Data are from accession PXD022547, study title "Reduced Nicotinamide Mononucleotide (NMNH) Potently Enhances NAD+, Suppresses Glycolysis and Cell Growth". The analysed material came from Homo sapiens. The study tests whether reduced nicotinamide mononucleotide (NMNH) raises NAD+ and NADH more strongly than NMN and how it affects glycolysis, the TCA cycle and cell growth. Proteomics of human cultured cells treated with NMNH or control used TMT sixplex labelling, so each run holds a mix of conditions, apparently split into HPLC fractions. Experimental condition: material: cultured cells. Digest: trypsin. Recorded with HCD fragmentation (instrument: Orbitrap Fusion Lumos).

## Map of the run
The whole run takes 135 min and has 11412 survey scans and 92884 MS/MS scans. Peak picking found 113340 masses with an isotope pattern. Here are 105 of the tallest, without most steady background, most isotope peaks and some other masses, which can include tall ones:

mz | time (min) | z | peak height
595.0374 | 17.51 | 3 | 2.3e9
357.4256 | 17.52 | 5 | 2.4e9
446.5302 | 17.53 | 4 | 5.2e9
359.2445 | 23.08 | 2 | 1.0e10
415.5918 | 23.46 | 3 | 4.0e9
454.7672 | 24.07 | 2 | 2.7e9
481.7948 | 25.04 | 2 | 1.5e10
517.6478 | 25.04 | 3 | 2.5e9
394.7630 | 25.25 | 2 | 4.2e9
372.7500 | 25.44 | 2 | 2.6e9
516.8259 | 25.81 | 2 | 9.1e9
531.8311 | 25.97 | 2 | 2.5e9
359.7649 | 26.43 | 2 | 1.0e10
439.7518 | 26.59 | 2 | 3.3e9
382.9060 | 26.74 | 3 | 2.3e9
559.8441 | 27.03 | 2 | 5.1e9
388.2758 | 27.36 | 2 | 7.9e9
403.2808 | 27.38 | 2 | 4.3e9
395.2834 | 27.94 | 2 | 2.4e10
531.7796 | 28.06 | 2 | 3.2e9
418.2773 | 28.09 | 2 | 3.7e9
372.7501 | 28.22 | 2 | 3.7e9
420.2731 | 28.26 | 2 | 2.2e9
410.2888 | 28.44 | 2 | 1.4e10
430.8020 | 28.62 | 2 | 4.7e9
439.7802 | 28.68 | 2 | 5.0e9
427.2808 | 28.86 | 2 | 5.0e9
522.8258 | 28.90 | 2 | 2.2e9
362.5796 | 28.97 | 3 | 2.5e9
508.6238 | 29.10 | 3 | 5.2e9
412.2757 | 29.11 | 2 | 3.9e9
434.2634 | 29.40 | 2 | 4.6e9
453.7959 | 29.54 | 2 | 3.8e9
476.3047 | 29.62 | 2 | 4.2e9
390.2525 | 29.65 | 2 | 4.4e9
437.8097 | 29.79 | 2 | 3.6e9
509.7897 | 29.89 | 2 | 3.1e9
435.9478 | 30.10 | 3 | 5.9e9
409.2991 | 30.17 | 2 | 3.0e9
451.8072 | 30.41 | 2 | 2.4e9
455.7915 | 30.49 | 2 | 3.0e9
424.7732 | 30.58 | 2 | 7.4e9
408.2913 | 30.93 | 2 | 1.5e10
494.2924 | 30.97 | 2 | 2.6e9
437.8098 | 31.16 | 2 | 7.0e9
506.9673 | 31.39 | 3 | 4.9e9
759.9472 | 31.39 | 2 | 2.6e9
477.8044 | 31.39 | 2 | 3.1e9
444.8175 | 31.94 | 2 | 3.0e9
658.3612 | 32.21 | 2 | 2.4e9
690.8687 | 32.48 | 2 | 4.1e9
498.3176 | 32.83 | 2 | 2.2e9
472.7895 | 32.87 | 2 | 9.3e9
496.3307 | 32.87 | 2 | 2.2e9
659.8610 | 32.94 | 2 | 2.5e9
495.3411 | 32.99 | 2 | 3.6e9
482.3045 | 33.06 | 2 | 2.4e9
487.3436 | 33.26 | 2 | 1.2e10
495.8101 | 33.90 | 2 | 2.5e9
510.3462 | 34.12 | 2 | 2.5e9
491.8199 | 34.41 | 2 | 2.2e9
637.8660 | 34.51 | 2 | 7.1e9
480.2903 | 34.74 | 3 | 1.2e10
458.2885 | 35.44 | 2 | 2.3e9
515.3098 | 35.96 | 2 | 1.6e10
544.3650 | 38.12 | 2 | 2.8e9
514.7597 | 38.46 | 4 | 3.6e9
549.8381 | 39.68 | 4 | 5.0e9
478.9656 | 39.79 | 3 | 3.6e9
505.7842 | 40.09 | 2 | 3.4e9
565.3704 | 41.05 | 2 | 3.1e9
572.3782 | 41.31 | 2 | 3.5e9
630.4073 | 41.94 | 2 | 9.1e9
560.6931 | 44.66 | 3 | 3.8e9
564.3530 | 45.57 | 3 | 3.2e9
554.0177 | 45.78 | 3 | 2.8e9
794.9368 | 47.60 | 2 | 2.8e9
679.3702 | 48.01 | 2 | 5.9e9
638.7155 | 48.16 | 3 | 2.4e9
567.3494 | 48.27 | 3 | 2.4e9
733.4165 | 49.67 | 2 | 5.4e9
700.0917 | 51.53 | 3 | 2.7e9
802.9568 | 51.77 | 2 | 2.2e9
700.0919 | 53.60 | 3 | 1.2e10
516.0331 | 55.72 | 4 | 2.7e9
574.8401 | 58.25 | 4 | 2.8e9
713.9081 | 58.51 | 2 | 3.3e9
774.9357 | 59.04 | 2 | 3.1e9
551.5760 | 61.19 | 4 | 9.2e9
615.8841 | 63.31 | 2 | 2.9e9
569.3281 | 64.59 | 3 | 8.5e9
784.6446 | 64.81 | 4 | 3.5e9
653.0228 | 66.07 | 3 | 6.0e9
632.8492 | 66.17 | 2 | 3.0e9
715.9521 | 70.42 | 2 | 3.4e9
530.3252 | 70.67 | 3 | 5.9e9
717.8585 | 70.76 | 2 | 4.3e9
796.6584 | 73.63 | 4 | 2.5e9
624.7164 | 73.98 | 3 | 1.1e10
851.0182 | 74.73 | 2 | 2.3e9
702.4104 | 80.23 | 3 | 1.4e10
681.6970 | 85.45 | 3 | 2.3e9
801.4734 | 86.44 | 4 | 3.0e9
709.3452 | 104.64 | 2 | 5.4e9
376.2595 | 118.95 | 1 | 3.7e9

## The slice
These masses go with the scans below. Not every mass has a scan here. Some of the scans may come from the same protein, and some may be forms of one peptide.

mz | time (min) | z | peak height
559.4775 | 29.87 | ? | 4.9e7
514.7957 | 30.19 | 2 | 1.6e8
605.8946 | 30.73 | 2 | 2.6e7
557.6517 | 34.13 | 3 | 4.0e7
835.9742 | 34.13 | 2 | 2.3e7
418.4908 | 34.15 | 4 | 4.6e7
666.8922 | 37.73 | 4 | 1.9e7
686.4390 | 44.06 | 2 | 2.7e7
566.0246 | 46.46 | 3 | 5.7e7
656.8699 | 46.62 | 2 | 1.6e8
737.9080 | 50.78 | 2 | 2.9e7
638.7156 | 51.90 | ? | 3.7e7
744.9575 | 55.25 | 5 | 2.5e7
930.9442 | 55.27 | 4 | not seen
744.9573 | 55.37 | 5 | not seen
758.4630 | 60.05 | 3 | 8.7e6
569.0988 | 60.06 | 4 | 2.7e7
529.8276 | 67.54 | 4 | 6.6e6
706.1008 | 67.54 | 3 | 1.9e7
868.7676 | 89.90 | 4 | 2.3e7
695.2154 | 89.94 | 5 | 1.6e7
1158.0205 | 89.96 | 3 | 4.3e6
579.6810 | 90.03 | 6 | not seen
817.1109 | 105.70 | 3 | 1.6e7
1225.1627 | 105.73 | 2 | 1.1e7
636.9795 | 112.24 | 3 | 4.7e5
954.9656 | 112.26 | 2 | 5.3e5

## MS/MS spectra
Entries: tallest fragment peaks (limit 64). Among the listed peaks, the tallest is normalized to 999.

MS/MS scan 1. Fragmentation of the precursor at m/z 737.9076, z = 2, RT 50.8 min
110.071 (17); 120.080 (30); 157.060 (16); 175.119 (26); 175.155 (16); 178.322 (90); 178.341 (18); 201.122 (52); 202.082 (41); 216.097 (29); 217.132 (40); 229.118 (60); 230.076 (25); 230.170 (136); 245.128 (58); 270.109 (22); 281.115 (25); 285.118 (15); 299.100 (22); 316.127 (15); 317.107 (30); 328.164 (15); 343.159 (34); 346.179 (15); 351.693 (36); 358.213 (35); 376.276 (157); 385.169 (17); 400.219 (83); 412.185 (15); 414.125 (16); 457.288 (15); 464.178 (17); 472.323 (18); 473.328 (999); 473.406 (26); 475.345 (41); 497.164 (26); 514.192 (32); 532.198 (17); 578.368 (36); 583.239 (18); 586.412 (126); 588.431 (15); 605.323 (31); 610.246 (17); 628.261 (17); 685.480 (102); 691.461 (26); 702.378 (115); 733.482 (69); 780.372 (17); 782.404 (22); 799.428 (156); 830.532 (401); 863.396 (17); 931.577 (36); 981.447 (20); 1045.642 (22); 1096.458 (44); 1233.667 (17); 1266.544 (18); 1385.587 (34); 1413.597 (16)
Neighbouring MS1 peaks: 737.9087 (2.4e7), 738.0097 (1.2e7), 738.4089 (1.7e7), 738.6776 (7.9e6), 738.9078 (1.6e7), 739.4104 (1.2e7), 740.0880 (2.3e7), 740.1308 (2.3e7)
Sequence: IDNSNTPFLPK(+229.16) (confident, 99%)
Ion assignments:
- 473.328: y2
- 830.532: y5
- 376.276: y1
- 230.170: cleaved tag
- 586.412: y3
- 733.482: y4
- 229.118: b2
- 245.128: internal PF
- 201.122: a2
- 202.082: internal NS
- 217.132: internal PF-CO
- 931.577: y6
- 358.213: internal PFL
- 343.159: b3
- 317.107: internal DNS
- 120.080: imm. F
- 216.097: internal NT
- 230.076: internal DN
- 299.100: internal DNS-H2O
- 628.261: b6-NH3
- 412.185: b4-H2O
- 457.288: y6-H2O(2+)
- 316.127: internal NSN

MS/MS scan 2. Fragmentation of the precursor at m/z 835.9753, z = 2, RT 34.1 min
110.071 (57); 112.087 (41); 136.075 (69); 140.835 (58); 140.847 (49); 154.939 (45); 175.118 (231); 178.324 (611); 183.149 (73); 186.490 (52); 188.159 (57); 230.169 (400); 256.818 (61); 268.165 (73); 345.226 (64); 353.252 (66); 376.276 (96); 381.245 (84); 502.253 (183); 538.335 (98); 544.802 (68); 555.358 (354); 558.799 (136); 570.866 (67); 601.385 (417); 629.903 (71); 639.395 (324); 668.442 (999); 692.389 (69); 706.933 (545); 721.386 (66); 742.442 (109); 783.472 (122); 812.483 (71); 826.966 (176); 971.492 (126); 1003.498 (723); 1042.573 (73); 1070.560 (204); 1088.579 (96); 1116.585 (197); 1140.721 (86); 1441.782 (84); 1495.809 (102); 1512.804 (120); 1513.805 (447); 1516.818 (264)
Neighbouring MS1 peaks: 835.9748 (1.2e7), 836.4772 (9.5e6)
Sequence: YTEHK(+229.16)DIPLGIR (confident, 99%)
Ion assignments:
- 668.442: y6
- 1003.498: b6
- 230.169: cleaved tag
- 555.358: y5
- 639.395: y9(2+)
- 175.118: y1
- 1116.585: b7
- 502.253: b6(2+)
- 826.966: precursor-H2O(2+)
- 558.799: b7(2+)
- 783.472: y7
- 538.335: y5-NH3
- 1140.721: y8
- 381.245: internal IPLG
- 268.165: internal PLG
- 136.075: imm. Y
- 570.866: y8(2+)
- 345.226: y3
- 110.071: imm. H
- 112.087: imm. R-NH3

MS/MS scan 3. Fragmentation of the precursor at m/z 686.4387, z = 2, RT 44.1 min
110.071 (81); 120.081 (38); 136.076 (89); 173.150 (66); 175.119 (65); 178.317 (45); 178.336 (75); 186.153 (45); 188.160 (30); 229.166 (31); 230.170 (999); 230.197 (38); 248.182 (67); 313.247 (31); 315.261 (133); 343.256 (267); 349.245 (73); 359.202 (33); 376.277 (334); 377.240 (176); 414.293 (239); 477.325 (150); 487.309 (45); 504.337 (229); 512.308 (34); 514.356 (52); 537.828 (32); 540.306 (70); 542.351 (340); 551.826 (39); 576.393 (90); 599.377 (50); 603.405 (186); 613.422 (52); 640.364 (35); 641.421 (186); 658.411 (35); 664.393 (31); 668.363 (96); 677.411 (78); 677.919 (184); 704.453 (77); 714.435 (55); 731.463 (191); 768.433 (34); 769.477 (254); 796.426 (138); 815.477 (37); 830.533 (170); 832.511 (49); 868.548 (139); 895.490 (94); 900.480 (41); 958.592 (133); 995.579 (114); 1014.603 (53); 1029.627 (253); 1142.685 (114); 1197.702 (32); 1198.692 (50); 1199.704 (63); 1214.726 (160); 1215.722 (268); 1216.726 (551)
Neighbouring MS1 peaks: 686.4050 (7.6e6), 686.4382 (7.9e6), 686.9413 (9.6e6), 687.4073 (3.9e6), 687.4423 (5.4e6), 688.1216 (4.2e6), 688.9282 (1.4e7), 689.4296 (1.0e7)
Sequence: (+229.16)-LAQVQVQK(+229.16) (confident, 99%)
Ion assignments:
- 230.170: cleaved tag
- 542.351: b3
- 376.277: y1
- 343.256: b1
- 769.477: b5
- 1029.627: y7
- 414.293: b2
- 504.337: y2
- 731.463: y4
- 641.421: b4
- 603.405: y3
- 830.533: y5
- 868.548: b6
- 315.261: a1
- 958.592: y6
- 714.435: y4-NH3
- 613.422: a4
- 514.356: a3
- 487.309: y2-NH3

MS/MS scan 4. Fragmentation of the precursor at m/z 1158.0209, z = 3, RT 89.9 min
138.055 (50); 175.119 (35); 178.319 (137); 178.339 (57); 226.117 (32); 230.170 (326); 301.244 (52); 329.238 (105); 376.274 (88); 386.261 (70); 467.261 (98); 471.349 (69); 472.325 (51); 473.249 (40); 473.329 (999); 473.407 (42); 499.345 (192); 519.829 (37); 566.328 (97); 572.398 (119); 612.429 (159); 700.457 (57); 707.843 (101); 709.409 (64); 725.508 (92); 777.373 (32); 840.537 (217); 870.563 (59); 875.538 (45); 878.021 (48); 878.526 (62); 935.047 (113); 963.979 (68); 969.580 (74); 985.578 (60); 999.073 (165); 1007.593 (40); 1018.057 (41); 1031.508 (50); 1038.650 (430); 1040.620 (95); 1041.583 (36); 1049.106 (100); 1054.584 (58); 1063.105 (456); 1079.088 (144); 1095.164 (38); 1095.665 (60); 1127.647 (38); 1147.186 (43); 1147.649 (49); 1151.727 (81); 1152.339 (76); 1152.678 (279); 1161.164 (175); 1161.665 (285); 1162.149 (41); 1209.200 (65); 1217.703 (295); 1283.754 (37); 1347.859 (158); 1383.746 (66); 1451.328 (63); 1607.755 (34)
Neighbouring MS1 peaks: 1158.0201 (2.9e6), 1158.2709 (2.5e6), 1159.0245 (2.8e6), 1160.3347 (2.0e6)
Sequence: (+229.16)-VGILLDEASGVNK(+229.16)NQQPVLPAGLQVPK(+229.16) (confident, 99%)
Ion assignments:
- 473.329: y2
- 1063.105: b16(2+)
- 1038.650: y8
- 230.170: cleaved tag
- 1217.703: b19(2+)
- 1161.665: b18(2+) M+1
- 1152.678: precursor-NH3(3+) M+1
- 840.537: b6
- 499.345: b3
- 1161.164: b18(2+)
- 999.073: b15(2+)
- 612.429: b4
- 1347.859: y11
- 572.398: y3
- 935.047: b14(2+)
- 329.238: b1
- 467.261: internal PAGLQ
- 566.328: internal PAGLQV
- 1040.620: b8
- 725.508: b5
- 376.274: y1
- 1151.727: y9
- 1152.339: precursor-NH3(3+)
- 969.580: b7
- 386.261: b2
- 471.349: a3
- 1209.200: b19-NH3(2+)
- 878.526: b13(2+) M+1
- 1095.665: y16(2+) M+1
- 870.563: y6
- 1054.584: b16-NH3(2+)
- 700.457: y4
- 301.244: a1
- 878.021: b13(2+)
- 1095.164: y16(2+)
- 1127.647: b9
- 519.829: y8(2+)
- 1283.754: b11
- 226.117: internal QP

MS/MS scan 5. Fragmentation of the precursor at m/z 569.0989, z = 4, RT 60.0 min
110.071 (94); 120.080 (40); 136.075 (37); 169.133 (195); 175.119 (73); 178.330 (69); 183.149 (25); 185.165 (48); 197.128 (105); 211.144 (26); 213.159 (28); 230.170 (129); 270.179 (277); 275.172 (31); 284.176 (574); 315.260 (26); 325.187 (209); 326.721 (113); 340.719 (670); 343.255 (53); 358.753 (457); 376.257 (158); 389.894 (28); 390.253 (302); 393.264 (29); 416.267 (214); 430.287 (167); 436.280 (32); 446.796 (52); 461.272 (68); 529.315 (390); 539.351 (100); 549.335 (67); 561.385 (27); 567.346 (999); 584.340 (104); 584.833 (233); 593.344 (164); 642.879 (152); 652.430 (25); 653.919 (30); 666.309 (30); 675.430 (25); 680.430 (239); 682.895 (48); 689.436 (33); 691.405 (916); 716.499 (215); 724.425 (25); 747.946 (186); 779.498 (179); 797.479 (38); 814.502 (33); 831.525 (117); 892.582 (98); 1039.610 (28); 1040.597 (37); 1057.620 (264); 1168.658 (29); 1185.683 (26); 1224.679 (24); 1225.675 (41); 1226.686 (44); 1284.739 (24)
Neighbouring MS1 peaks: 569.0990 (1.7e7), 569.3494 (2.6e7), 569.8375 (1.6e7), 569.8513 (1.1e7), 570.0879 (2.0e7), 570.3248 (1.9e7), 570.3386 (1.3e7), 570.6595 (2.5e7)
Sequence: (+229.16)-ISHLVLPVQPEN(+0.98)ALK(+229.16)R (confident, 99%)
Ion assignments:
- 567.346: b3
- 691.405: y10(2+)
- 340.719: b4(2+)
- 284.176: b3(2+)
- 358.753: y4(2+)
- 529.315: y7(2+)
- 390.253: b5(2+)
- 1057.620: y7
- 680.430: b4
- 584.833: y8-NH3(2+)
- 716.499: y4
- 416.267: y5(2+)
- 325.187: internal PVQ
- 169.133: internal PV-CO
- 747.946: y11(2+)
- 779.498: b5
- 430.287: b2
- 593.344: y8(2+)
- 642.879: y9(2+)
- 230.170: cleaved tag
- 831.525: y5
- 197.128: internal PV
- 584.340: y8-H2O(2+)
- 539.351: a3
- 892.582: b6
- 110.071: imm. H
- 175.119: y1
- 461.272: y10(3+)
- 549.335: b3-H2O
- 343.255: b1
- 446.796: b6(2+)
- 682.895: y10-NH3(2+)
- 185.165: internal LV-CO
- 797.479: y12(2+)
- 1040.597: y7-NH3
- 814.502: y5-NH3
- 275.172: b3-H2O(2+)
- 666.309: internal PVQPEN(+0.98)
- 1168.658: y8-NH3
- 213.159: internal LV
- 1039.610: y7-H2O
- 211.144: internal LP
- 1185.683: y8
- 315.260: a1
- 183.149: internal LP-CO
- 1284.739: y9

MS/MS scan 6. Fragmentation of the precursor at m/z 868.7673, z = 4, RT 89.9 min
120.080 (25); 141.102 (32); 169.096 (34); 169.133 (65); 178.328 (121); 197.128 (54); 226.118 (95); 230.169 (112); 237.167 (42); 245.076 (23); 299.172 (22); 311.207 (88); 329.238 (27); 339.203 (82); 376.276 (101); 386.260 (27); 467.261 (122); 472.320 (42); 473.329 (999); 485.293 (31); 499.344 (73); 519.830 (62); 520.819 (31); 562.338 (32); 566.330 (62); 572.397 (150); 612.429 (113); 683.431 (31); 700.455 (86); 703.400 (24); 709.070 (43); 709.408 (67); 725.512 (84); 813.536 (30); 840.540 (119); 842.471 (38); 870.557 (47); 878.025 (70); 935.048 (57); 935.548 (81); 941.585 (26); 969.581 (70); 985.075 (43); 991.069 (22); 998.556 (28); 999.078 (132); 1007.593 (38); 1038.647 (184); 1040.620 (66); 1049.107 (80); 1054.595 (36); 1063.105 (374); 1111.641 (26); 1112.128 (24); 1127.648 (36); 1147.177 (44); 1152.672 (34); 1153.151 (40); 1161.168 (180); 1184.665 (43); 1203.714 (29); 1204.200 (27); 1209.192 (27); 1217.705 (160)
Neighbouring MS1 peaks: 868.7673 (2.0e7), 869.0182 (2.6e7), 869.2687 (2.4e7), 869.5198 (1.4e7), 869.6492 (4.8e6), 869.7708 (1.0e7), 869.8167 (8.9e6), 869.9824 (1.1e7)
Same neutral mass as scan 4, in a different charge state and at about the same time. Recurring here: scan 4's b19(2+), y1, y2, y3, y4, y6, y8 and y8(2+).
Sequence: (+229.16)-VGILLDEASGVNK(+229.16)NQQPVLPAGLQVPK(+229.16) (confident, 99%)
Ion assignments:
- 473.329: y2
- 1063.105: b16(2+)
- 1038.647: y8
- 1161.168: b18(2+)
- 1217.705: b19(2+)
- 572.397: y3
- 999.078: b15(2+)
- 467.261: internal PAGLQ
- 840.540: b6
- 612.429: b4
- 230.169: cleaved tag
- 376.276: y1
- 226.118: internal QP
- 700.455: y4
- 725.512: b5
- 339.203: internal LPAG
- 935.548: b14(2+) M+1
- 499.344: b3
- 878.025: b13(2+)
- 969.581: b7
- 1040.620: b8
- 169.133: internal PV-CO
- 519.830: y8(2+)
- 566.330: internal PAGLQV
- 935.048: b14(2+)
- 197.128: internal PV
- 870.557: y6
- 1184.665: b10
- 237.167: y2(2+)
- 1127.648: b9
- 1054.595: b16-NH3(2+)
- 169.096: internal PA
- 141.102: internal PA-CO
- 683.431: y4-NH3
- 813.536: y5
- 1209.192: b19-NH3(2+)
- 386.260: b2
- 329.238: b1
- 1111.641: b17(2+)
- 941.585: a7
- 245.076: internal DE
- 299.172: internal GLQ

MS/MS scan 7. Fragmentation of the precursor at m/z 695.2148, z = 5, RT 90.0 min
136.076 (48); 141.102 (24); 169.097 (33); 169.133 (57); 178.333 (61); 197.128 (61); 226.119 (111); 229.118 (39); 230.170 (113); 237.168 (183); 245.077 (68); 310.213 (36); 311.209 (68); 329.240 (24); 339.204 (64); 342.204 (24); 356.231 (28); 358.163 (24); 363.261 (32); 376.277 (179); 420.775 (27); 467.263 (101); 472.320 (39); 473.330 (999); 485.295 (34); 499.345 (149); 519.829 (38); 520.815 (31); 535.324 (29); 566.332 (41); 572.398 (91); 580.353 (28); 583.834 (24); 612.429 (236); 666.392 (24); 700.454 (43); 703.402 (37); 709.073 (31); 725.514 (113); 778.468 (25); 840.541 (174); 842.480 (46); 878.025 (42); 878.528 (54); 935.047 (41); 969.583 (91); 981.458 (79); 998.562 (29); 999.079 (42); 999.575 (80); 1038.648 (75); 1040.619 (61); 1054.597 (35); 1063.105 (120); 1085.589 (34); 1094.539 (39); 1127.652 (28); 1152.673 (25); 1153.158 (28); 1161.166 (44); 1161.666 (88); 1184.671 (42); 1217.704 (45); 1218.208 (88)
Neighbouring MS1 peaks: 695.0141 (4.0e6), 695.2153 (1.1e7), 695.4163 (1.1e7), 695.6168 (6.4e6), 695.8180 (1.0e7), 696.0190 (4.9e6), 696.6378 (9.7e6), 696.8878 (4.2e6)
Same neutral mass as scan 6, in a different charge state and at about the same time. Shared peaks include scan 6's b19(2+), y1, y2, y2(2+), y3, y4, y8 and y8(2+).
Sequence: (+229.16)-VGILLDEASGVNK(+229.16)NQQPVLPAGLQVPK(+229.16) (confident, 99%)
Ion assignments:
- 473.330: y2
- 612.429: b4
- 237.168: y2(2+)
- 376.277: y1
- 840.541: b6
- 499.345: b3
- 1063.105: b16(2+)
- 230.170: cleaved tag
- 725.514: b5
- 226.119: internal QP
- 467.263: internal PAGLQ
- 572.398: y3
- 969.583: b7
- 1218.208: b19(2+) M+1
- 1161.666: b18(2+) M+1
- 999.575: b15(2+) M+1
- 1038.648: y8
- 245.077: internal DE
- 339.204: internal LPAG
- 1040.619: b8
- 197.128: internal PV
- 169.133: internal PV-CO
- 878.528: b13(2+) M+1
- 1217.704: b19(2+)
- 1161.166: b18(2+)
- 700.454: y4
- 878.025: b13(2+)
- 999.079: b15(2+)
- 1184.671: b10
- 566.332: internal PAGLQV
- 935.047: b14(2+)
- 229.118: internal LD
- 519.829: y8(2+)
- 310.213: internal PVL
- 1054.597: b16-NH3(2+)
- 169.097: internal PA
- 535.324: internal PVLPAG
- 1127.652: b9
- 329.240: b1
- 342.204: internal LLD
- 358.163: internal LDE
- 141.102: internal PA-CO

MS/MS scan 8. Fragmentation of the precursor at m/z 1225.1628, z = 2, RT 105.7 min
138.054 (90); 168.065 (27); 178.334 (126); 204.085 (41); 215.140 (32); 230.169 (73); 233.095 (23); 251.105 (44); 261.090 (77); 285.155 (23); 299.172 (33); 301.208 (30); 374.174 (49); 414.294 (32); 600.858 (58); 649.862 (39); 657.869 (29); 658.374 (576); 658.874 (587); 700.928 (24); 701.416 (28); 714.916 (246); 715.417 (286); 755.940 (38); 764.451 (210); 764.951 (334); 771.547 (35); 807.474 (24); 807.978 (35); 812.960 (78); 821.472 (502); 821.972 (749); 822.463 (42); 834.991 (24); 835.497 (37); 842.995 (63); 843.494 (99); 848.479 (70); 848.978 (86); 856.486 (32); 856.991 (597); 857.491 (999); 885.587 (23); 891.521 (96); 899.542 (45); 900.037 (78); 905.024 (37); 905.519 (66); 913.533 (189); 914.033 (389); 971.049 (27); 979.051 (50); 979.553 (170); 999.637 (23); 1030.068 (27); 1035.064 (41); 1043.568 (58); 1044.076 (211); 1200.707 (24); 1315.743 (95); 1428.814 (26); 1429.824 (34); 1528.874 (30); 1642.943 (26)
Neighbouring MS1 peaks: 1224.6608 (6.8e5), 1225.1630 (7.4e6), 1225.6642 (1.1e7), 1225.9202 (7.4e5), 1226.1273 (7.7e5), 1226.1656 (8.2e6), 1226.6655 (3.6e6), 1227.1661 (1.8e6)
Sequence: (+229.16)-ALK(+229.16)NNSNDIVNAIMELTM (confident, 99%)
Ion assignments:
- 857.491: b12(2+) M+1
- 821.972: b11(2+) M+1
- 856.991: b12(2+)
- 821.472: b11(2+)
- 914.033: b13(2+) M+1
- 764.951: b10(2+) M+1
- 715.417: b9(2+) M+1
- 714.916: b9(2+)
- 764.451: b10(2+)
- 913.533: b13(2+)
- 1315.743: b8
- 848.978: b12-NH3(2+) M+1
- 812.960: b11-NH3(2+)
- 230.169: cleaved tag
- 848.479: b12-NH3(2+)
- 905.519: b13-NH3(2+) M+1
- 1043.568: b15(2+)
- 979.051: b14(2+)
- 374.174: internal IME
- 251.105: y2
- 1035.064: b15-NH3(2+)
- 755.940: b10-NH3(2+)
- 905.024: b13-NH3(2+)
- 771.547: b3
- 1429.824: b9 M+1
- 299.172: internal NAI
- 414.294: b2
- 301.208: b1
- 1428.814: b9
- 1200.707: b7
- 885.587: b4
- 285.155: internal VNA
- 999.637: b5
- 233.095: y2-H2O

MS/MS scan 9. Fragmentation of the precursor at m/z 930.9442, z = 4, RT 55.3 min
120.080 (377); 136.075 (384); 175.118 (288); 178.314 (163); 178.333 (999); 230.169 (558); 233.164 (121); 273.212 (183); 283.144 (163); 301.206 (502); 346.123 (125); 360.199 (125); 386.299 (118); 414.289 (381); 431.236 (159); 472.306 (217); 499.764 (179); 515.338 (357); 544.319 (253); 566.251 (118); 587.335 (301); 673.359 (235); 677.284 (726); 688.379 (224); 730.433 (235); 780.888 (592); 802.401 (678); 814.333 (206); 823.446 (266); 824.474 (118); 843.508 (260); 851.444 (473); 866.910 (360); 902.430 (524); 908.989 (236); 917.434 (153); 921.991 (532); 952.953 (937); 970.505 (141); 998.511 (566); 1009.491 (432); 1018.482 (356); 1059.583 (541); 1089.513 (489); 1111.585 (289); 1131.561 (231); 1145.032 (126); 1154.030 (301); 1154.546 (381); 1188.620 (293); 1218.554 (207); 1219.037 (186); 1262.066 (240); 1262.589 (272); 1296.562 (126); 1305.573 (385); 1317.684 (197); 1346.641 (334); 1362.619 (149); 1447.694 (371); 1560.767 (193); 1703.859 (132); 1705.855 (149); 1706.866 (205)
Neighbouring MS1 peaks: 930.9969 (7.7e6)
Sequence: NK(+229.16)DTYFLSSEEC(+57.02)ITAGDFQNK(+229.16)HPNMC(+57.02)R (confident, 99%)
Ion assignments:
- 952.953: y14(2+)
- 677.284: y5
- 780.888: y10(2+)
- 998.511: b6
- 230.169: cleaved tag
- 902.430: y13(2+)
- 1089.513: y16(2+)
- 851.444: b5
- 1009.491: y15(2+)
- 1305.573: y20(2+)
- 136.075: imm. Y
- 120.080: imm. F
- 866.910: y12(2+)
- 1154.030: y17(2+)
- 587.335: b3
- 1111.585: b7
- 175.118: y1
- 823.446: a5
- 1262.066: y19(2+)
- 688.379: b4
- 472.306: b2
- 1218.554: b19(2+)
- 814.333: y6
- 1560.767: y10
- 499.764: b6(2+)
- 1145.032: y17-H2O(2+)
- 346.123: internal SEE

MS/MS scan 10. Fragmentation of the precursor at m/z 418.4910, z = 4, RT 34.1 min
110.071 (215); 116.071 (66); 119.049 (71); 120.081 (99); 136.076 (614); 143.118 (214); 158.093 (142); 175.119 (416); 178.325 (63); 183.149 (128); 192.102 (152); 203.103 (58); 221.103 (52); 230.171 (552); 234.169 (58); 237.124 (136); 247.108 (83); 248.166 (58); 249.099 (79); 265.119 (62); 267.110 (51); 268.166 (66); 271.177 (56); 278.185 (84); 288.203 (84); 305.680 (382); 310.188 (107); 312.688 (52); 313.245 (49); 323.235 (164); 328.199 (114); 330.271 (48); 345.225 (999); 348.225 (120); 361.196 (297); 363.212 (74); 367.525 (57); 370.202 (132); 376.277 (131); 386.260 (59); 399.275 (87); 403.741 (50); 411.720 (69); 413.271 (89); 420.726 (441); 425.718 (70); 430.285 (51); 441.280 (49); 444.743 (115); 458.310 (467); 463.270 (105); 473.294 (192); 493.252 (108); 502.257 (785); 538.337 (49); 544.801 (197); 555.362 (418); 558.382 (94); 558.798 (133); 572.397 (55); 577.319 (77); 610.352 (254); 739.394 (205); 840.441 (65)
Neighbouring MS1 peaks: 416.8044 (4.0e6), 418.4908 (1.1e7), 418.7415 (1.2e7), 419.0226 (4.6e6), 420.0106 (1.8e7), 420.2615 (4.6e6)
Same neutral mass as scan 2, in a different charge state and at about the same time. Shared peaks include scan 2's b6(2+), b7(2+), y1, y3 and y5.
Sequence: YTEHK(+229.16)DIPLGIR (confident, 99%)
Ion assignments:
- 345.225: y3
- 502.257: b6(2+)
- 136.076: imm. Y
- 230.171: cleaved tag
- 458.310: y4
- 555.362: y5
- 175.119: y1
- 610.352: internal HK(+229.16)D
- 110.071: imm. H
- 739.394: internal EHK(+229.16)D
- 473.294: internal K(+229.16)D
- 158.093: y1-NH3
- 237.124: a2
- 558.798: b7(2+)
- 444.743: b5(2+)
- 328.199: y3-NH3
- 493.252: b6-H2O(2+)
- 288.203: y2
- 278.185: y5(2+)
- 247.108: b2-H2O
- 249.099: internal EH-H2O
- 268.166: internal PLG
- 265.119: b2
- 271.177: y2-NH3
- 267.110: internal EH
- 441.280: y4-NH3
- 538.337: y5-NH3

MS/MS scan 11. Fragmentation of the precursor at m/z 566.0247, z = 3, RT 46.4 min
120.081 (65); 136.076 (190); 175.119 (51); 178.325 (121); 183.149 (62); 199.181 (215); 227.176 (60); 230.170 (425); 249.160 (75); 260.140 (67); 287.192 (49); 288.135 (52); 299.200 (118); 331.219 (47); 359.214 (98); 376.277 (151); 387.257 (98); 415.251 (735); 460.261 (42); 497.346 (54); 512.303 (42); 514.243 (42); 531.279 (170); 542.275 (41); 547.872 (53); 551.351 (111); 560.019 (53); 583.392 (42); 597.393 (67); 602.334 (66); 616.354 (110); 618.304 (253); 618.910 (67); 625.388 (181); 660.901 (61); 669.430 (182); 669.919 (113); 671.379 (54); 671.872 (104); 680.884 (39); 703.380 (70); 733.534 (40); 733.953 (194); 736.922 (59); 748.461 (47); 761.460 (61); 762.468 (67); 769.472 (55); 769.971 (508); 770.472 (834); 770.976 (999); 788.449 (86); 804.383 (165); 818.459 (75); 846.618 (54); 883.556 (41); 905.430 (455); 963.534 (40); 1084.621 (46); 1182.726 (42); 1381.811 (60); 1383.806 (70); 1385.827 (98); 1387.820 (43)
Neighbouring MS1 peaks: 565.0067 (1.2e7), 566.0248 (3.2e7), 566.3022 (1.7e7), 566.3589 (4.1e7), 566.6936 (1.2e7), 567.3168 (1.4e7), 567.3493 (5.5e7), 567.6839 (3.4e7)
Sequence: (+229.16)-ETAATFLK(+229.16)K(+229.16) (probable, 90%)
Ion assignments:
- 230.170: cleaved tag
- 669.430: y8(2+)
- 376.277: y1
- 359.214: b1
- 703.380: b5
- 618.910: y7(2+)
- 602.334: b4
- 120.081: imm. F
- 660.901: b8(2+)
- 497.346: y4(2+)
- 846.618: y3
- 560.019: precursor-H2O(3+)
- 547.872: y5(2+)
- 331.219: a1
- 460.261: b2
- 583.392: y6(2+)
- 963.534: b7
- 733.534: y2

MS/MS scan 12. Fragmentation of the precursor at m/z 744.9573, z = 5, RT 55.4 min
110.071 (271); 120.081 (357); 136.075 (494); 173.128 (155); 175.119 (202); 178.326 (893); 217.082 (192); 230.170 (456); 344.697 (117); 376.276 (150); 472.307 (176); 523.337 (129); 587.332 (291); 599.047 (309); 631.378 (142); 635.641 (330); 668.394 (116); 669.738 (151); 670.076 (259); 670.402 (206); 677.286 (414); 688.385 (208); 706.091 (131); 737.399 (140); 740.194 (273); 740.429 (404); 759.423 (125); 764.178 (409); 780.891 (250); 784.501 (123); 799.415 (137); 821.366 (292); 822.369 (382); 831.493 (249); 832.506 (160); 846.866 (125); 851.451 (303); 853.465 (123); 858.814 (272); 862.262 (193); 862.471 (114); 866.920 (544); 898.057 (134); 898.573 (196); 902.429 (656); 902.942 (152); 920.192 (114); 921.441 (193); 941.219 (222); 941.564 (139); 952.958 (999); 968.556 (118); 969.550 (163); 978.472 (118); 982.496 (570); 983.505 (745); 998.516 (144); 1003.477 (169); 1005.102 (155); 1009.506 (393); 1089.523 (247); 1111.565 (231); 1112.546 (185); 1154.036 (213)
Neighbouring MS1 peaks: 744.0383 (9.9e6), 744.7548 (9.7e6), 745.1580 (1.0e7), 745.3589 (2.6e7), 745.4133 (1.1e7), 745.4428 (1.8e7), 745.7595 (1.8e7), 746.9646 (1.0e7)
The same neutral mass as scan 9, in a different charge state and at about the same time. The peaks in common include scan 9's y5, y10(2+), y12(2+), y13(2+), y14(2+), y15(2+), y16(2+) and y17(2+).
Sequence: NK(+229.16)DTYFLSSEEC(+57.02)ITAGDFQNK(+229.16)HPNMC(+57.02)R (confident, 99%)
Ion assignments:
- 952.958: y14(2+)
- 902.429: y13(2+)
- 866.920: y12(2+)
- 136.075: imm. Y
- 230.170: cleaved tag
- 677.286: y5
- 1009.506: y15(2+)
- 120.081: imm. F
- 635.641: y14(3+)
- 851.451: b5
- 587.332: b3
- 110.071: imm. H
- 780.891: y10(2+)
- 1089.523: y16(2+)
- 1154.036: y17(2+)
- 688.385: b4
- 175.119: y1
- 472.307: b2
- 998.516: b6
- 737.399: internal K(+229.16)DTY
- 344.697: b4(2+)

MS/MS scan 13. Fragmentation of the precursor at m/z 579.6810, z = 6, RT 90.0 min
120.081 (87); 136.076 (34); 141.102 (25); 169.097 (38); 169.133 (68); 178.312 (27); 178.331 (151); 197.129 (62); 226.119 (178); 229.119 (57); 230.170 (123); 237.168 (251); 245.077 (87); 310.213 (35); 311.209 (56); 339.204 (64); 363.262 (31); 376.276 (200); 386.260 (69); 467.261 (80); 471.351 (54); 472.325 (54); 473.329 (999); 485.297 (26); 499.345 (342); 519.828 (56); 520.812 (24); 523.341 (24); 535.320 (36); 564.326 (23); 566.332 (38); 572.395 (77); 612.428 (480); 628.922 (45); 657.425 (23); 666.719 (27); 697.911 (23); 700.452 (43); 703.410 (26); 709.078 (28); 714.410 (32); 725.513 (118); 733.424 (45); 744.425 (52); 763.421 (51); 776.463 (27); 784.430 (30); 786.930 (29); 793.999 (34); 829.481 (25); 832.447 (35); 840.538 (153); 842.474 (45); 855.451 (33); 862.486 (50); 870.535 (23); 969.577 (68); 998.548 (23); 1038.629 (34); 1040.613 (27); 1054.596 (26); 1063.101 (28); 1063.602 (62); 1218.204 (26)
Sequence: (+229.16)-VGILLDEASGVNK(+229.16)NQQPVLPAGLQVPK(+229.16) via the M+1 peak (probable, 95%)
Ion assignments:
- 473.329: y2
- 612.428: b4
- 499.345: b3
- 237.168: y2(2+)
- 376.276: y1
- 226.119: internal QP
- 840.538: b6
- 230.170: cleaved tag
- 725.513: b5
- 245.077: internal DE
- 467.261: internal PAGLQ
- 572.395: y3
- 386.260: b2
- 169.133: internal PV-CO
- 969.577: b7
- 339.204: internal LPAG
- 1063.602: b16(2+) M+1
- 197.129: internal PV
- 229.119: internal LD
- 519.828: y8(2+)
- 471.351: a3
- 700.452: y4
- 169.097: internal PA
- 566.332: internal PAGLQV
- 535.320: internal PVLPAG
- 310.213: internal PVL
- 714.410: internal NK(+229.16)NQ
- 1063.101: b16(2+)
- 1040.613: b8
- 1054.596: b16-NH3(2+)
- 141.102: internal PA-CO

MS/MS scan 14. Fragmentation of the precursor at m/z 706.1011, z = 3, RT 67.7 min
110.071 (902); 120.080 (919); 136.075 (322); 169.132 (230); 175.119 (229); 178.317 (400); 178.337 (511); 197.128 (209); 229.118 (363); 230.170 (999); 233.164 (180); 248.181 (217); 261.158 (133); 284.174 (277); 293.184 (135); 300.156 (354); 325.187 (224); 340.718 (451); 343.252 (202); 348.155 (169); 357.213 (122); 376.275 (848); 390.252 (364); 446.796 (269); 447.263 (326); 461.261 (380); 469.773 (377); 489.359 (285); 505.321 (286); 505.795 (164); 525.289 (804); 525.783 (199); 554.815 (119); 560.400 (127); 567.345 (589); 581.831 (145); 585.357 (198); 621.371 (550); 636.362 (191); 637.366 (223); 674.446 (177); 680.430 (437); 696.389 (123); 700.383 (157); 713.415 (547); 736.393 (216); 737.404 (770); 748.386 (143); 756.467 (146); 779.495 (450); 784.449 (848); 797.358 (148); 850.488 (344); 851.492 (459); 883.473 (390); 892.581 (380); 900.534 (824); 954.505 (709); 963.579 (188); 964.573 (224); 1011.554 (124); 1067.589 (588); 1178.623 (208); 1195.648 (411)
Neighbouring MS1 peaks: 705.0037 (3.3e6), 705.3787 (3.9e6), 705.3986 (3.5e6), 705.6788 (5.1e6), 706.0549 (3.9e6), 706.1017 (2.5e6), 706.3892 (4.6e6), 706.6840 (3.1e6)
Compared with scan 5, this peptide measures about 157.09 Da lighter. The peaks in common include scan 5's b3, b3(2+), b4, b4(2+), b5, b5(2+), b6 and b6(2+). Moved by the same mass: scan 5's y5 to 674.446 (y4 here), y7 to 900.534 (y6 here).
Sequence: (+229.16)-ISHLVLPVQPENALK(+229.16) (confident, 99%)
Ion assignments:
- 230.170: cleaved tag
- 110.071: imm. H
- 376.275: y1
- 900.534: y6
- 567.345: b3
- 713.415: b11-NH3(2+)
- 340.718: b4(2+)
- 779.495: b5
- 680.430: b4
- 892.581: b6
- 390.252: b5(2+)
- 489.359: y2
- 284.174: b3(2+)
- 446.796: b6(2+)
- 325.187: internal PVQ
- 343.252: b1
- 674.446: y4
- 505.795: y7-H2O(2+)
- 560.400: y3
- 1011.554: y7-NH3

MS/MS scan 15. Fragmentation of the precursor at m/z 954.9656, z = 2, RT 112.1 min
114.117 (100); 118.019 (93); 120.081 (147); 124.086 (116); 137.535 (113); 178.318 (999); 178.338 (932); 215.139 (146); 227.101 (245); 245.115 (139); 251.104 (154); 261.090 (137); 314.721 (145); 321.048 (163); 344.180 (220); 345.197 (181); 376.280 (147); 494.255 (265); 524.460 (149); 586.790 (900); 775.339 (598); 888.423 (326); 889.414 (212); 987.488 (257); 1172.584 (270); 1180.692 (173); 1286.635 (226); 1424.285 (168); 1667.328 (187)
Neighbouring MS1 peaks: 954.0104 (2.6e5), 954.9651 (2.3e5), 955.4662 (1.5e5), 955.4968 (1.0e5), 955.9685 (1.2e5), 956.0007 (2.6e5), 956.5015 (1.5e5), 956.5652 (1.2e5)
Compared with scan 8, the neutral mass is about 540.39 Da lighter. The peaks in common include scan 8's y2. Shifted by that mass: that scan's b4 to 345.197 (b1 here), b8 to 775.339 (b5 here), b9 to 888.423 (b6 here).
Sequence: (+229.16)-N(+0.98)NSNDIVNAIMELTM (likely, 80%); or anything else (unlikely, 20%)
Ion assignments:
- 775.339: b5
- 888.423: b6
- 1172.584: b9
- 987.488: b7
- 344.180: internal ELT
- 345.197: b1
- 251.104: y2

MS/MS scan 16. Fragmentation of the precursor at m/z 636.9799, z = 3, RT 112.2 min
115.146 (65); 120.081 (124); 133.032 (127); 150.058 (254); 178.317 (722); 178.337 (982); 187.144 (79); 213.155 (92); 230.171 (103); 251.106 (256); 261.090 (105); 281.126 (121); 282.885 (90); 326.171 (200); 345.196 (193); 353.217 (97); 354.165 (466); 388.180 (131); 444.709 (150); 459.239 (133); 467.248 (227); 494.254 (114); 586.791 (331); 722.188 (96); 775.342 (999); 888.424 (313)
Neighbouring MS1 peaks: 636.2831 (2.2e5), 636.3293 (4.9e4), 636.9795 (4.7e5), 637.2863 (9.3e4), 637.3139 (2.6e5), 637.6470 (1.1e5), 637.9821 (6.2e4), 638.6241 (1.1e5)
Against scan 8, the neutral mass is about 540.39 Da lighter. Recurring here: scan 8's y2. Shifted by that mass: scan 8's b4 to 345.196 (b1 here), b5 to 459.239 (b2 here), b8 to 775.342 (b5 here), b9 to 888.424 (b6 here).
Sequence: (+229.16)-N(+0.98)NSNDIVNAIMELTM (probable, 85%); or anything else (unlikely, 15%)
Ion assignments:
- 775.342: b5
- 888.424: b6
- 251.106: y2
- 150.058: y1
- 345.196: b1
- 459.239: b2
- 230.171: cleaved tag

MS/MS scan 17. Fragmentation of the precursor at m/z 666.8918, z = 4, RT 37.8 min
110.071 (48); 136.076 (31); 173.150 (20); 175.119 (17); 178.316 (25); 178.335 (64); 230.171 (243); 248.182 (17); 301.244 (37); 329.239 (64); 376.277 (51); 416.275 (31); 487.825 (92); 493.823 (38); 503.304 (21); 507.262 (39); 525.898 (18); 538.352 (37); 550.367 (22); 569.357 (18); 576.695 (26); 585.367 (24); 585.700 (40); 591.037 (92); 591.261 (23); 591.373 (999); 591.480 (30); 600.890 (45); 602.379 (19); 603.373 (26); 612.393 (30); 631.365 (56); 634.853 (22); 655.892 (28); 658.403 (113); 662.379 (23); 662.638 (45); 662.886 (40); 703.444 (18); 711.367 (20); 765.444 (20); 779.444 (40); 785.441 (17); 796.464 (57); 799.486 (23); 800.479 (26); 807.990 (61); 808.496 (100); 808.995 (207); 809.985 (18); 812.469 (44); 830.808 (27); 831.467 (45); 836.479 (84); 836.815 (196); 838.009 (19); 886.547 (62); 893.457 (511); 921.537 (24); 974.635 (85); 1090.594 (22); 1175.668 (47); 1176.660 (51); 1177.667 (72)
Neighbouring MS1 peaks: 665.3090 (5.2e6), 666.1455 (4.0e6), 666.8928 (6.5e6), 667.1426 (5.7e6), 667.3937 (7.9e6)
Sequence: (+229.16)-VSSQFDPNK(+229.16)QTPSGK(+229.16)K(+229.16) (confident, 99%)
Ion assignments:
- 591.373: y10(3+)
- 893.457: b6
- 230.171: cleaved tag
- 487.825: y5(2+)
- 974.635: y5
- 329.239: b1
- 886.547: y10(2+)
- 631.365: b4
- 376.277: y1
- 662.638: precursor-NH3(4+)
- 662.886: precursor-NH3(4+) M+1
- 779.444: y15(3+)
- 301.244: a1
- 538.352: y6(2+)
- 416.275: b2
- 503.304: b3
- 602.379: y7(2+)

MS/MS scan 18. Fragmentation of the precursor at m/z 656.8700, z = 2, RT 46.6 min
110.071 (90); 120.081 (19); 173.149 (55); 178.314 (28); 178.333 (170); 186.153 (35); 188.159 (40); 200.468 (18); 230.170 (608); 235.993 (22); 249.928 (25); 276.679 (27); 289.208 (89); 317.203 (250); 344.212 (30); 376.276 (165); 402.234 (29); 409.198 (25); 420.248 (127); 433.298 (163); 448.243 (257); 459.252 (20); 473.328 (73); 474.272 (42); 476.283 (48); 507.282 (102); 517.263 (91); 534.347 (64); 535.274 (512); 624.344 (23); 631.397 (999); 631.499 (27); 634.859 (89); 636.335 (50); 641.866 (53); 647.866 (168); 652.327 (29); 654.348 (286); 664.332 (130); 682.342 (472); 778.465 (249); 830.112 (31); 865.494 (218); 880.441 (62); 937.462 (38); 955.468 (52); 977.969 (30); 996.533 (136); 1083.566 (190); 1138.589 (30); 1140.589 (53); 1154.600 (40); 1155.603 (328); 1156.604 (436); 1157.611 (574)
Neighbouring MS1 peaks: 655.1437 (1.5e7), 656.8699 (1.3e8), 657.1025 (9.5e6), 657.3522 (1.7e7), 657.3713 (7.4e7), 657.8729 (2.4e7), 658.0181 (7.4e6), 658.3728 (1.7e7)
Sequence: (+229.16)-SMSFPTGK(+229.16) (confident, 99%)
Ion assignments:
- 631.397: y4
- 230.170: cleaved tag
- 535.274: b3
- 682.342: b4
- 654.348: a4
- 448.243: b2
- 317.203: b1
- 778.465: y5
- 865.494: y6
- 647.866: precursor-H2O(2+)
- 376.276: y1
- 433.298: y2
- 996.533: y7
- 664.332: b4-H2O
- 420.248: a2
- 507.282: a3
- 517.263: b3-H2O
- 289.208: a1
- 534.347: y3
- 880.441: b6
- 937.462: b7
- 120.081: imm. F

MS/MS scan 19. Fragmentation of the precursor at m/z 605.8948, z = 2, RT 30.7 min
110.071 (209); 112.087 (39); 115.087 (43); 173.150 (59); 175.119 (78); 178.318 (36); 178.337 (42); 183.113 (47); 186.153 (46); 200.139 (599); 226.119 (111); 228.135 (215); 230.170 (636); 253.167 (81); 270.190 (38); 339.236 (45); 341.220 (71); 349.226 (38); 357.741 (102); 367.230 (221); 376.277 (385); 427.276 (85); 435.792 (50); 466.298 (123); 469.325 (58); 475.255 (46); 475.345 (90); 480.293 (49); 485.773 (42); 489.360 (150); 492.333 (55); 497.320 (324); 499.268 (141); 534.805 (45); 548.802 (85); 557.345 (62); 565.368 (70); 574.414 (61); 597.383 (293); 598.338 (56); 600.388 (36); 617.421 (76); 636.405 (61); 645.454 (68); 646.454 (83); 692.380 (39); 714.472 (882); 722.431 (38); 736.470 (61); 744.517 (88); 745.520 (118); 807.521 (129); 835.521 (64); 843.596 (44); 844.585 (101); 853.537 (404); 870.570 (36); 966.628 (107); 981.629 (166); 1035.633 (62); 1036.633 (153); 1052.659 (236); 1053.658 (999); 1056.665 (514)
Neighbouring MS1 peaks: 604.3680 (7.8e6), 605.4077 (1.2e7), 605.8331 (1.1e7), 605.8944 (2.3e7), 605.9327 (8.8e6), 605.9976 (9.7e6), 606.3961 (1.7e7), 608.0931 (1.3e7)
Sequence: NIIRPQLK(+229.16) (confident, 99%)
Ion assignments:
- 714.472: y4
- 230.170: cleaved tag
- 200.139: a2
- 376.277: y1
- 497.320: b4
- 597.383: precursor-NH3(2+)
- 228.135: b2
- 489.360: y2
- 807.521: a7
- 226.119: internal PQ
- 966.628: y6-NH3
- 357.741: y4(2+)
- 427.276: y5-NH3(2+)
- 617.421: y3
- 341.220: b3
- 835.521: b7
- 469.325: a4
- 492.333: y6(2+)
- 435.792: y5(2+)
- 480.293: b4-NH3
- 112.087: imm. R-NH3
- 722.431: b6
- 349.226: y4-NH3(2+)
- 600.388: y3-NH3
- 870.570: y5

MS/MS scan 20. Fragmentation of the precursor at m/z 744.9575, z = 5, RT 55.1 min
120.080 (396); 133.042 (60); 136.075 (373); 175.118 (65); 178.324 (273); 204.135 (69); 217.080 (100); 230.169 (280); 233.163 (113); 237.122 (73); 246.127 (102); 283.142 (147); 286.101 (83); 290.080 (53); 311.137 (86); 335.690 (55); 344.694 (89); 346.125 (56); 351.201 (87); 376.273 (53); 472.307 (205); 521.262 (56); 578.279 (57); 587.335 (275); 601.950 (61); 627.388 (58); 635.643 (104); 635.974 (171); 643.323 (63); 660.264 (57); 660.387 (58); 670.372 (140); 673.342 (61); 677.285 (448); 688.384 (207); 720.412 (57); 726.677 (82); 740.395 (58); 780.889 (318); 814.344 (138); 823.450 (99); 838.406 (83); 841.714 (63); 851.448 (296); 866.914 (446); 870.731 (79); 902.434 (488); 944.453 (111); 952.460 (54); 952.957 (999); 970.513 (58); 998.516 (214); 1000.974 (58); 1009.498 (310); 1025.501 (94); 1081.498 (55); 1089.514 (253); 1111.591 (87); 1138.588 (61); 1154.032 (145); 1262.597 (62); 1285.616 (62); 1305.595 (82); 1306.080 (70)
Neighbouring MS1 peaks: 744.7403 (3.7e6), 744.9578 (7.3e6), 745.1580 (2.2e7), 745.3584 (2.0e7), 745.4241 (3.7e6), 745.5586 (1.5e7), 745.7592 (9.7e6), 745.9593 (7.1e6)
Same precursor as scan 12 and at about the same time. The peaks in common include that scan's y10(2+), y12(2+), y13(2+), y14(2+), y14(3+), y15(2+), y16(2+) and y17(2+).
Sequence: NK(+229.16)DTYFLSSEEC(+57.02)ITAGDFQNK(+229.16)HPNMC(+57.02)R (confident, 99%)
Ion assignments:
- 952.957: y14(2+)
- 902.434: y13(2+)
- 677.285: y5
- 866.914: y12(2+)
- 120.080: imm. F
- 136.075: imm. Y
- 780.889: y10(2+)
- 1009.498: y15(2+)
- 851.448: b5
- 230.169: cleaved tag
- 587.335: b3
- 1089.514: y16(2+)
- 998.516: b6
- 688.384: b4
- 472.307: b2
- 635.974: y14(3+) M+1
- 283.142: internal YF-CO
- 1154.032: y17(2+)
- 670.372: b4-H2O
- 814.344: y6
- 944.453: y14-NH3(2+)
- 635.643: y14(3+)
- 217.080: internal DT
- 823.450: a5
- 344.694: b4(2+)
- 1111.591: b7
- 311.137: internal YF
- 838.406: y11(2+)
- 726.677: y16(3+)
- 1305.595: y20(2+)
- 870.731: y20(3+)
- 175.118: y1
- 841.714: y19(3+)
- 673.342: y15(3+)
- 601.950: y13(3+)
- 133.042: imm. C(cam)
- 1000.974: y15-NH3(2+)
- 660.387: a4
- 970.513: a6
- 660.264: y5-NH3
- 578.279: y12(3+)
- 346.125: internal SEE
- 335.690: b4-H2O(2+)
- 290.080: internal EC(+57.02)

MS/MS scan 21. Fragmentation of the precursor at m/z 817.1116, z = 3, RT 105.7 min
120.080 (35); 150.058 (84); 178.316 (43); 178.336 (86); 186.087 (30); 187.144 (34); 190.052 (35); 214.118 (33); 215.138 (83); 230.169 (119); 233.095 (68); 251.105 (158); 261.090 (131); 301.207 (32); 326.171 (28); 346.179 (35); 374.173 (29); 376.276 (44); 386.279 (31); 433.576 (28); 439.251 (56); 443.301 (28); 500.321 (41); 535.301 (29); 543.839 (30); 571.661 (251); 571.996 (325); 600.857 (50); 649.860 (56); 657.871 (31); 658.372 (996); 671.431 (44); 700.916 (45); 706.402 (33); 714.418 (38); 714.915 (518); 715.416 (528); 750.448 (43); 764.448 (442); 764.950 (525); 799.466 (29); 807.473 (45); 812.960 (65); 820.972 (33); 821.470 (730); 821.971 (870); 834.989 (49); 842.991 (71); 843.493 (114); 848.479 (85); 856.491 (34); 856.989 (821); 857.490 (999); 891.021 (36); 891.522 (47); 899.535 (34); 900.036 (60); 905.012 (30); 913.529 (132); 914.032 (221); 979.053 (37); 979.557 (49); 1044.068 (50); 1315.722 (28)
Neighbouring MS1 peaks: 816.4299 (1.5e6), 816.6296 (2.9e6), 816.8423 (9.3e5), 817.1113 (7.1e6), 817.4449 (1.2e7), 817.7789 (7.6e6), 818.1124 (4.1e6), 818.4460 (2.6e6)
Same neutral mass as scan 8, in a different charge state and at about the same time. The peaks in common include that scan's b1, b9(2+), b10(2+), b11(2+), b12(2+), b13(2+), b14(2+) and y2.
Sequence: (+229.16)-ALK(+229.16)NNSNDIVNAIMELTM (confident, 99%)
Ion assignments:
- 857.490: b12(2+) M+1
- 658.372: b8(2+)
- 821.971: b11(2+) M+1
- 856.989: b12(2+)
- 821.470: b11(2+)
- 715.416: b9(2+) M+1
- 764.950: b10(2+) M+1
- 714.915: b9(2+)
- 764.448: b10(2+)
- 914.032: b13(2+) M+1
- 251.105: y2
- 913.529: b13(2+)
- 261.090: internal ME
- 230.169: cleaved tag
- 848.479: b12-NH3(2+)
- 150.058: y1
- 215.138: internal LT
- 233.095: y2-H2O
- 812.960: b11-NH3(2+)
- 649.860: b8-NH3(2+)
- 600.857: b7(2+)
- 979.557: b14(2+) M+1
- 500.321: b5(2+)
- 979.053: b14(2+)
- 346.179: y3-H2O
- 187.144: internal LT-CO
- 706.402: b9-NH3(2+)
- 214.118: internal VN
- 301.207: b1
- 386.279: b3(2+)
- 905.012: b13-NH3(2+)
- 543.839: b6(2+)
- 186.087: internal NA
- 374.173: internal IME
- 443.301: b4(2+)

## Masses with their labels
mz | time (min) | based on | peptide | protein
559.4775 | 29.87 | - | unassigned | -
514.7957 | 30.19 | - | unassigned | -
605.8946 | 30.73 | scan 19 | NIIRPQLK(+229.16) | EXOSC10
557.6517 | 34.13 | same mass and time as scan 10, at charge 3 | YTEHK(+229.16)DIPLGIR | NPLOC4
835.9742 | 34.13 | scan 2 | YTEHK(+229.16)DIPLGIR | NPLOC4
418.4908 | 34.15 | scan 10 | YTEHK(+229.16)DIPLGIR | NPLOC4
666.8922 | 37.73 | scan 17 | (+229.16)-VSSQFDPNK(+229.16)QTPSGK(+229.16)K(+229.16) | EXOSC10
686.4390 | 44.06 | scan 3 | (+229.16)-LAQVQVQK(+229.16) | EXOSC10
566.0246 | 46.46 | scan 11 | (+229.16)-ETAATFLK(+229.16)K(+229.16) | NPLOC4
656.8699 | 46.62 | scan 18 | (+229.16)-SMSFPTGK(+229.16) | EXOSC10
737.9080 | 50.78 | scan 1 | IDNSNTPFLPK(+229.16) | EXOSC10
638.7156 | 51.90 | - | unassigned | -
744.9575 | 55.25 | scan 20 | NK(+229.16)DTYFLSSEEC(+57.02)ITAGDFQNK(+229.16)HPNMC(+57.02)R | NPLOC4
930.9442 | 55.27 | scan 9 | NK(+229.16)DTYFLSSEEC(+57.02)ITAGDFQNK(+229.16)HPNMC(+57.02)R | NPLOC4
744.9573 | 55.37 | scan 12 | NK(+229.16)DTYFLSSEEC(+57.02)ITAGDFQNK(+229.16)HPNMC(+57.02)R | NPLOC4
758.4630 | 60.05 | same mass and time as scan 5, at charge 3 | (+229.16)-ISHLVLPVQPEN(+0.98)ALK(+229.16)R | TOR1AIP1
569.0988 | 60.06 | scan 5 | (+229.16)-ISHLVLPVQPEN(+0.98)ALK(+229.16)R | TOR1AIP1
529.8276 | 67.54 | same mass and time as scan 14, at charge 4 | (+229.16)-ISHLVLPVQPENALK(+229.16) | TOR1AIP1
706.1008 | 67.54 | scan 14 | (+229.16)-ISHLVLPVQPENALK(+229.16) | TOR1AIP1
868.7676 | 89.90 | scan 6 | (+229.16)-VGILLDEASGVNK(+229.16)NQQPVLPAGLQVPK(+229.16) | EXOSC10
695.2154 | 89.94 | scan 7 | (+229.16)-VGILLDEASGVNK(+229.16)NQQPVLPAGLQVPK(+229.16) | EXOSC10
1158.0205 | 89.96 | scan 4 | (+229.16)-VGILLDEASGVNK(+229.16)NQQPVLPAGLQVPK(+229.16) | EXOSC10
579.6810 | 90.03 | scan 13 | (+229.16)-VGILLDEASGVNK(+229.16)NQQPVLPAGLQVPK(+229.16) via the M+1 peak | EXOSC10
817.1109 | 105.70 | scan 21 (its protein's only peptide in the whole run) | (+229.16)-ALK(+229.16)NNSNDIVNAIMELTM | NACA (rests on one peptide)
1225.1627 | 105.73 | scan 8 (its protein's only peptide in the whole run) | (+229.16)-ALK(+229.16)NNSNDIVNAIMELTM | NACA (rests on one peptide)
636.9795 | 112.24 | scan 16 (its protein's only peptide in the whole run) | (+229.16)-N(+0.98)NSNDIVNAIMELTM | NACA (rests on one peptide)
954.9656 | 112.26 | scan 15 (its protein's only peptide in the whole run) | (+229.16)-N(+0.98)NSNDIVNAIMELTM (uncertain) | NACA, if the peptide is right (rests on one peptide)

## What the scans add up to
- Scans 1, 3, 4, 6, 7, 13, 17, 18 and 19: 6 peptides of Exosome complex component 10 (EXOSC10, Q01780). These scans cover residues 124-150, 179-186, 191-201, 726-733, 836-851 and 866-873 of its 885 residues.
- Scans 2, 9, 10, 11, 12 and 20: 3 peptides of Nuclear protein localization protein 4 homolog (NPLOC4, Q8TAT6). These scans cover residues 24-32, 256-267 and 330-356 of its 608 residues.
- Scans 5 and 14: 2 peptides of Torsin-1A-interacting protein 1 (TOR1AIP1, Q5JTV8). These scans cover residues 564-579 of its 583 residues.
- Scans 8, 16 and 21: 2 peptides of Nascent polypeptide-associated complex subunit alpha (NACA, Q13765). These scans cover residues 198-215 of its 215 residues. Scan 15 may belong here too.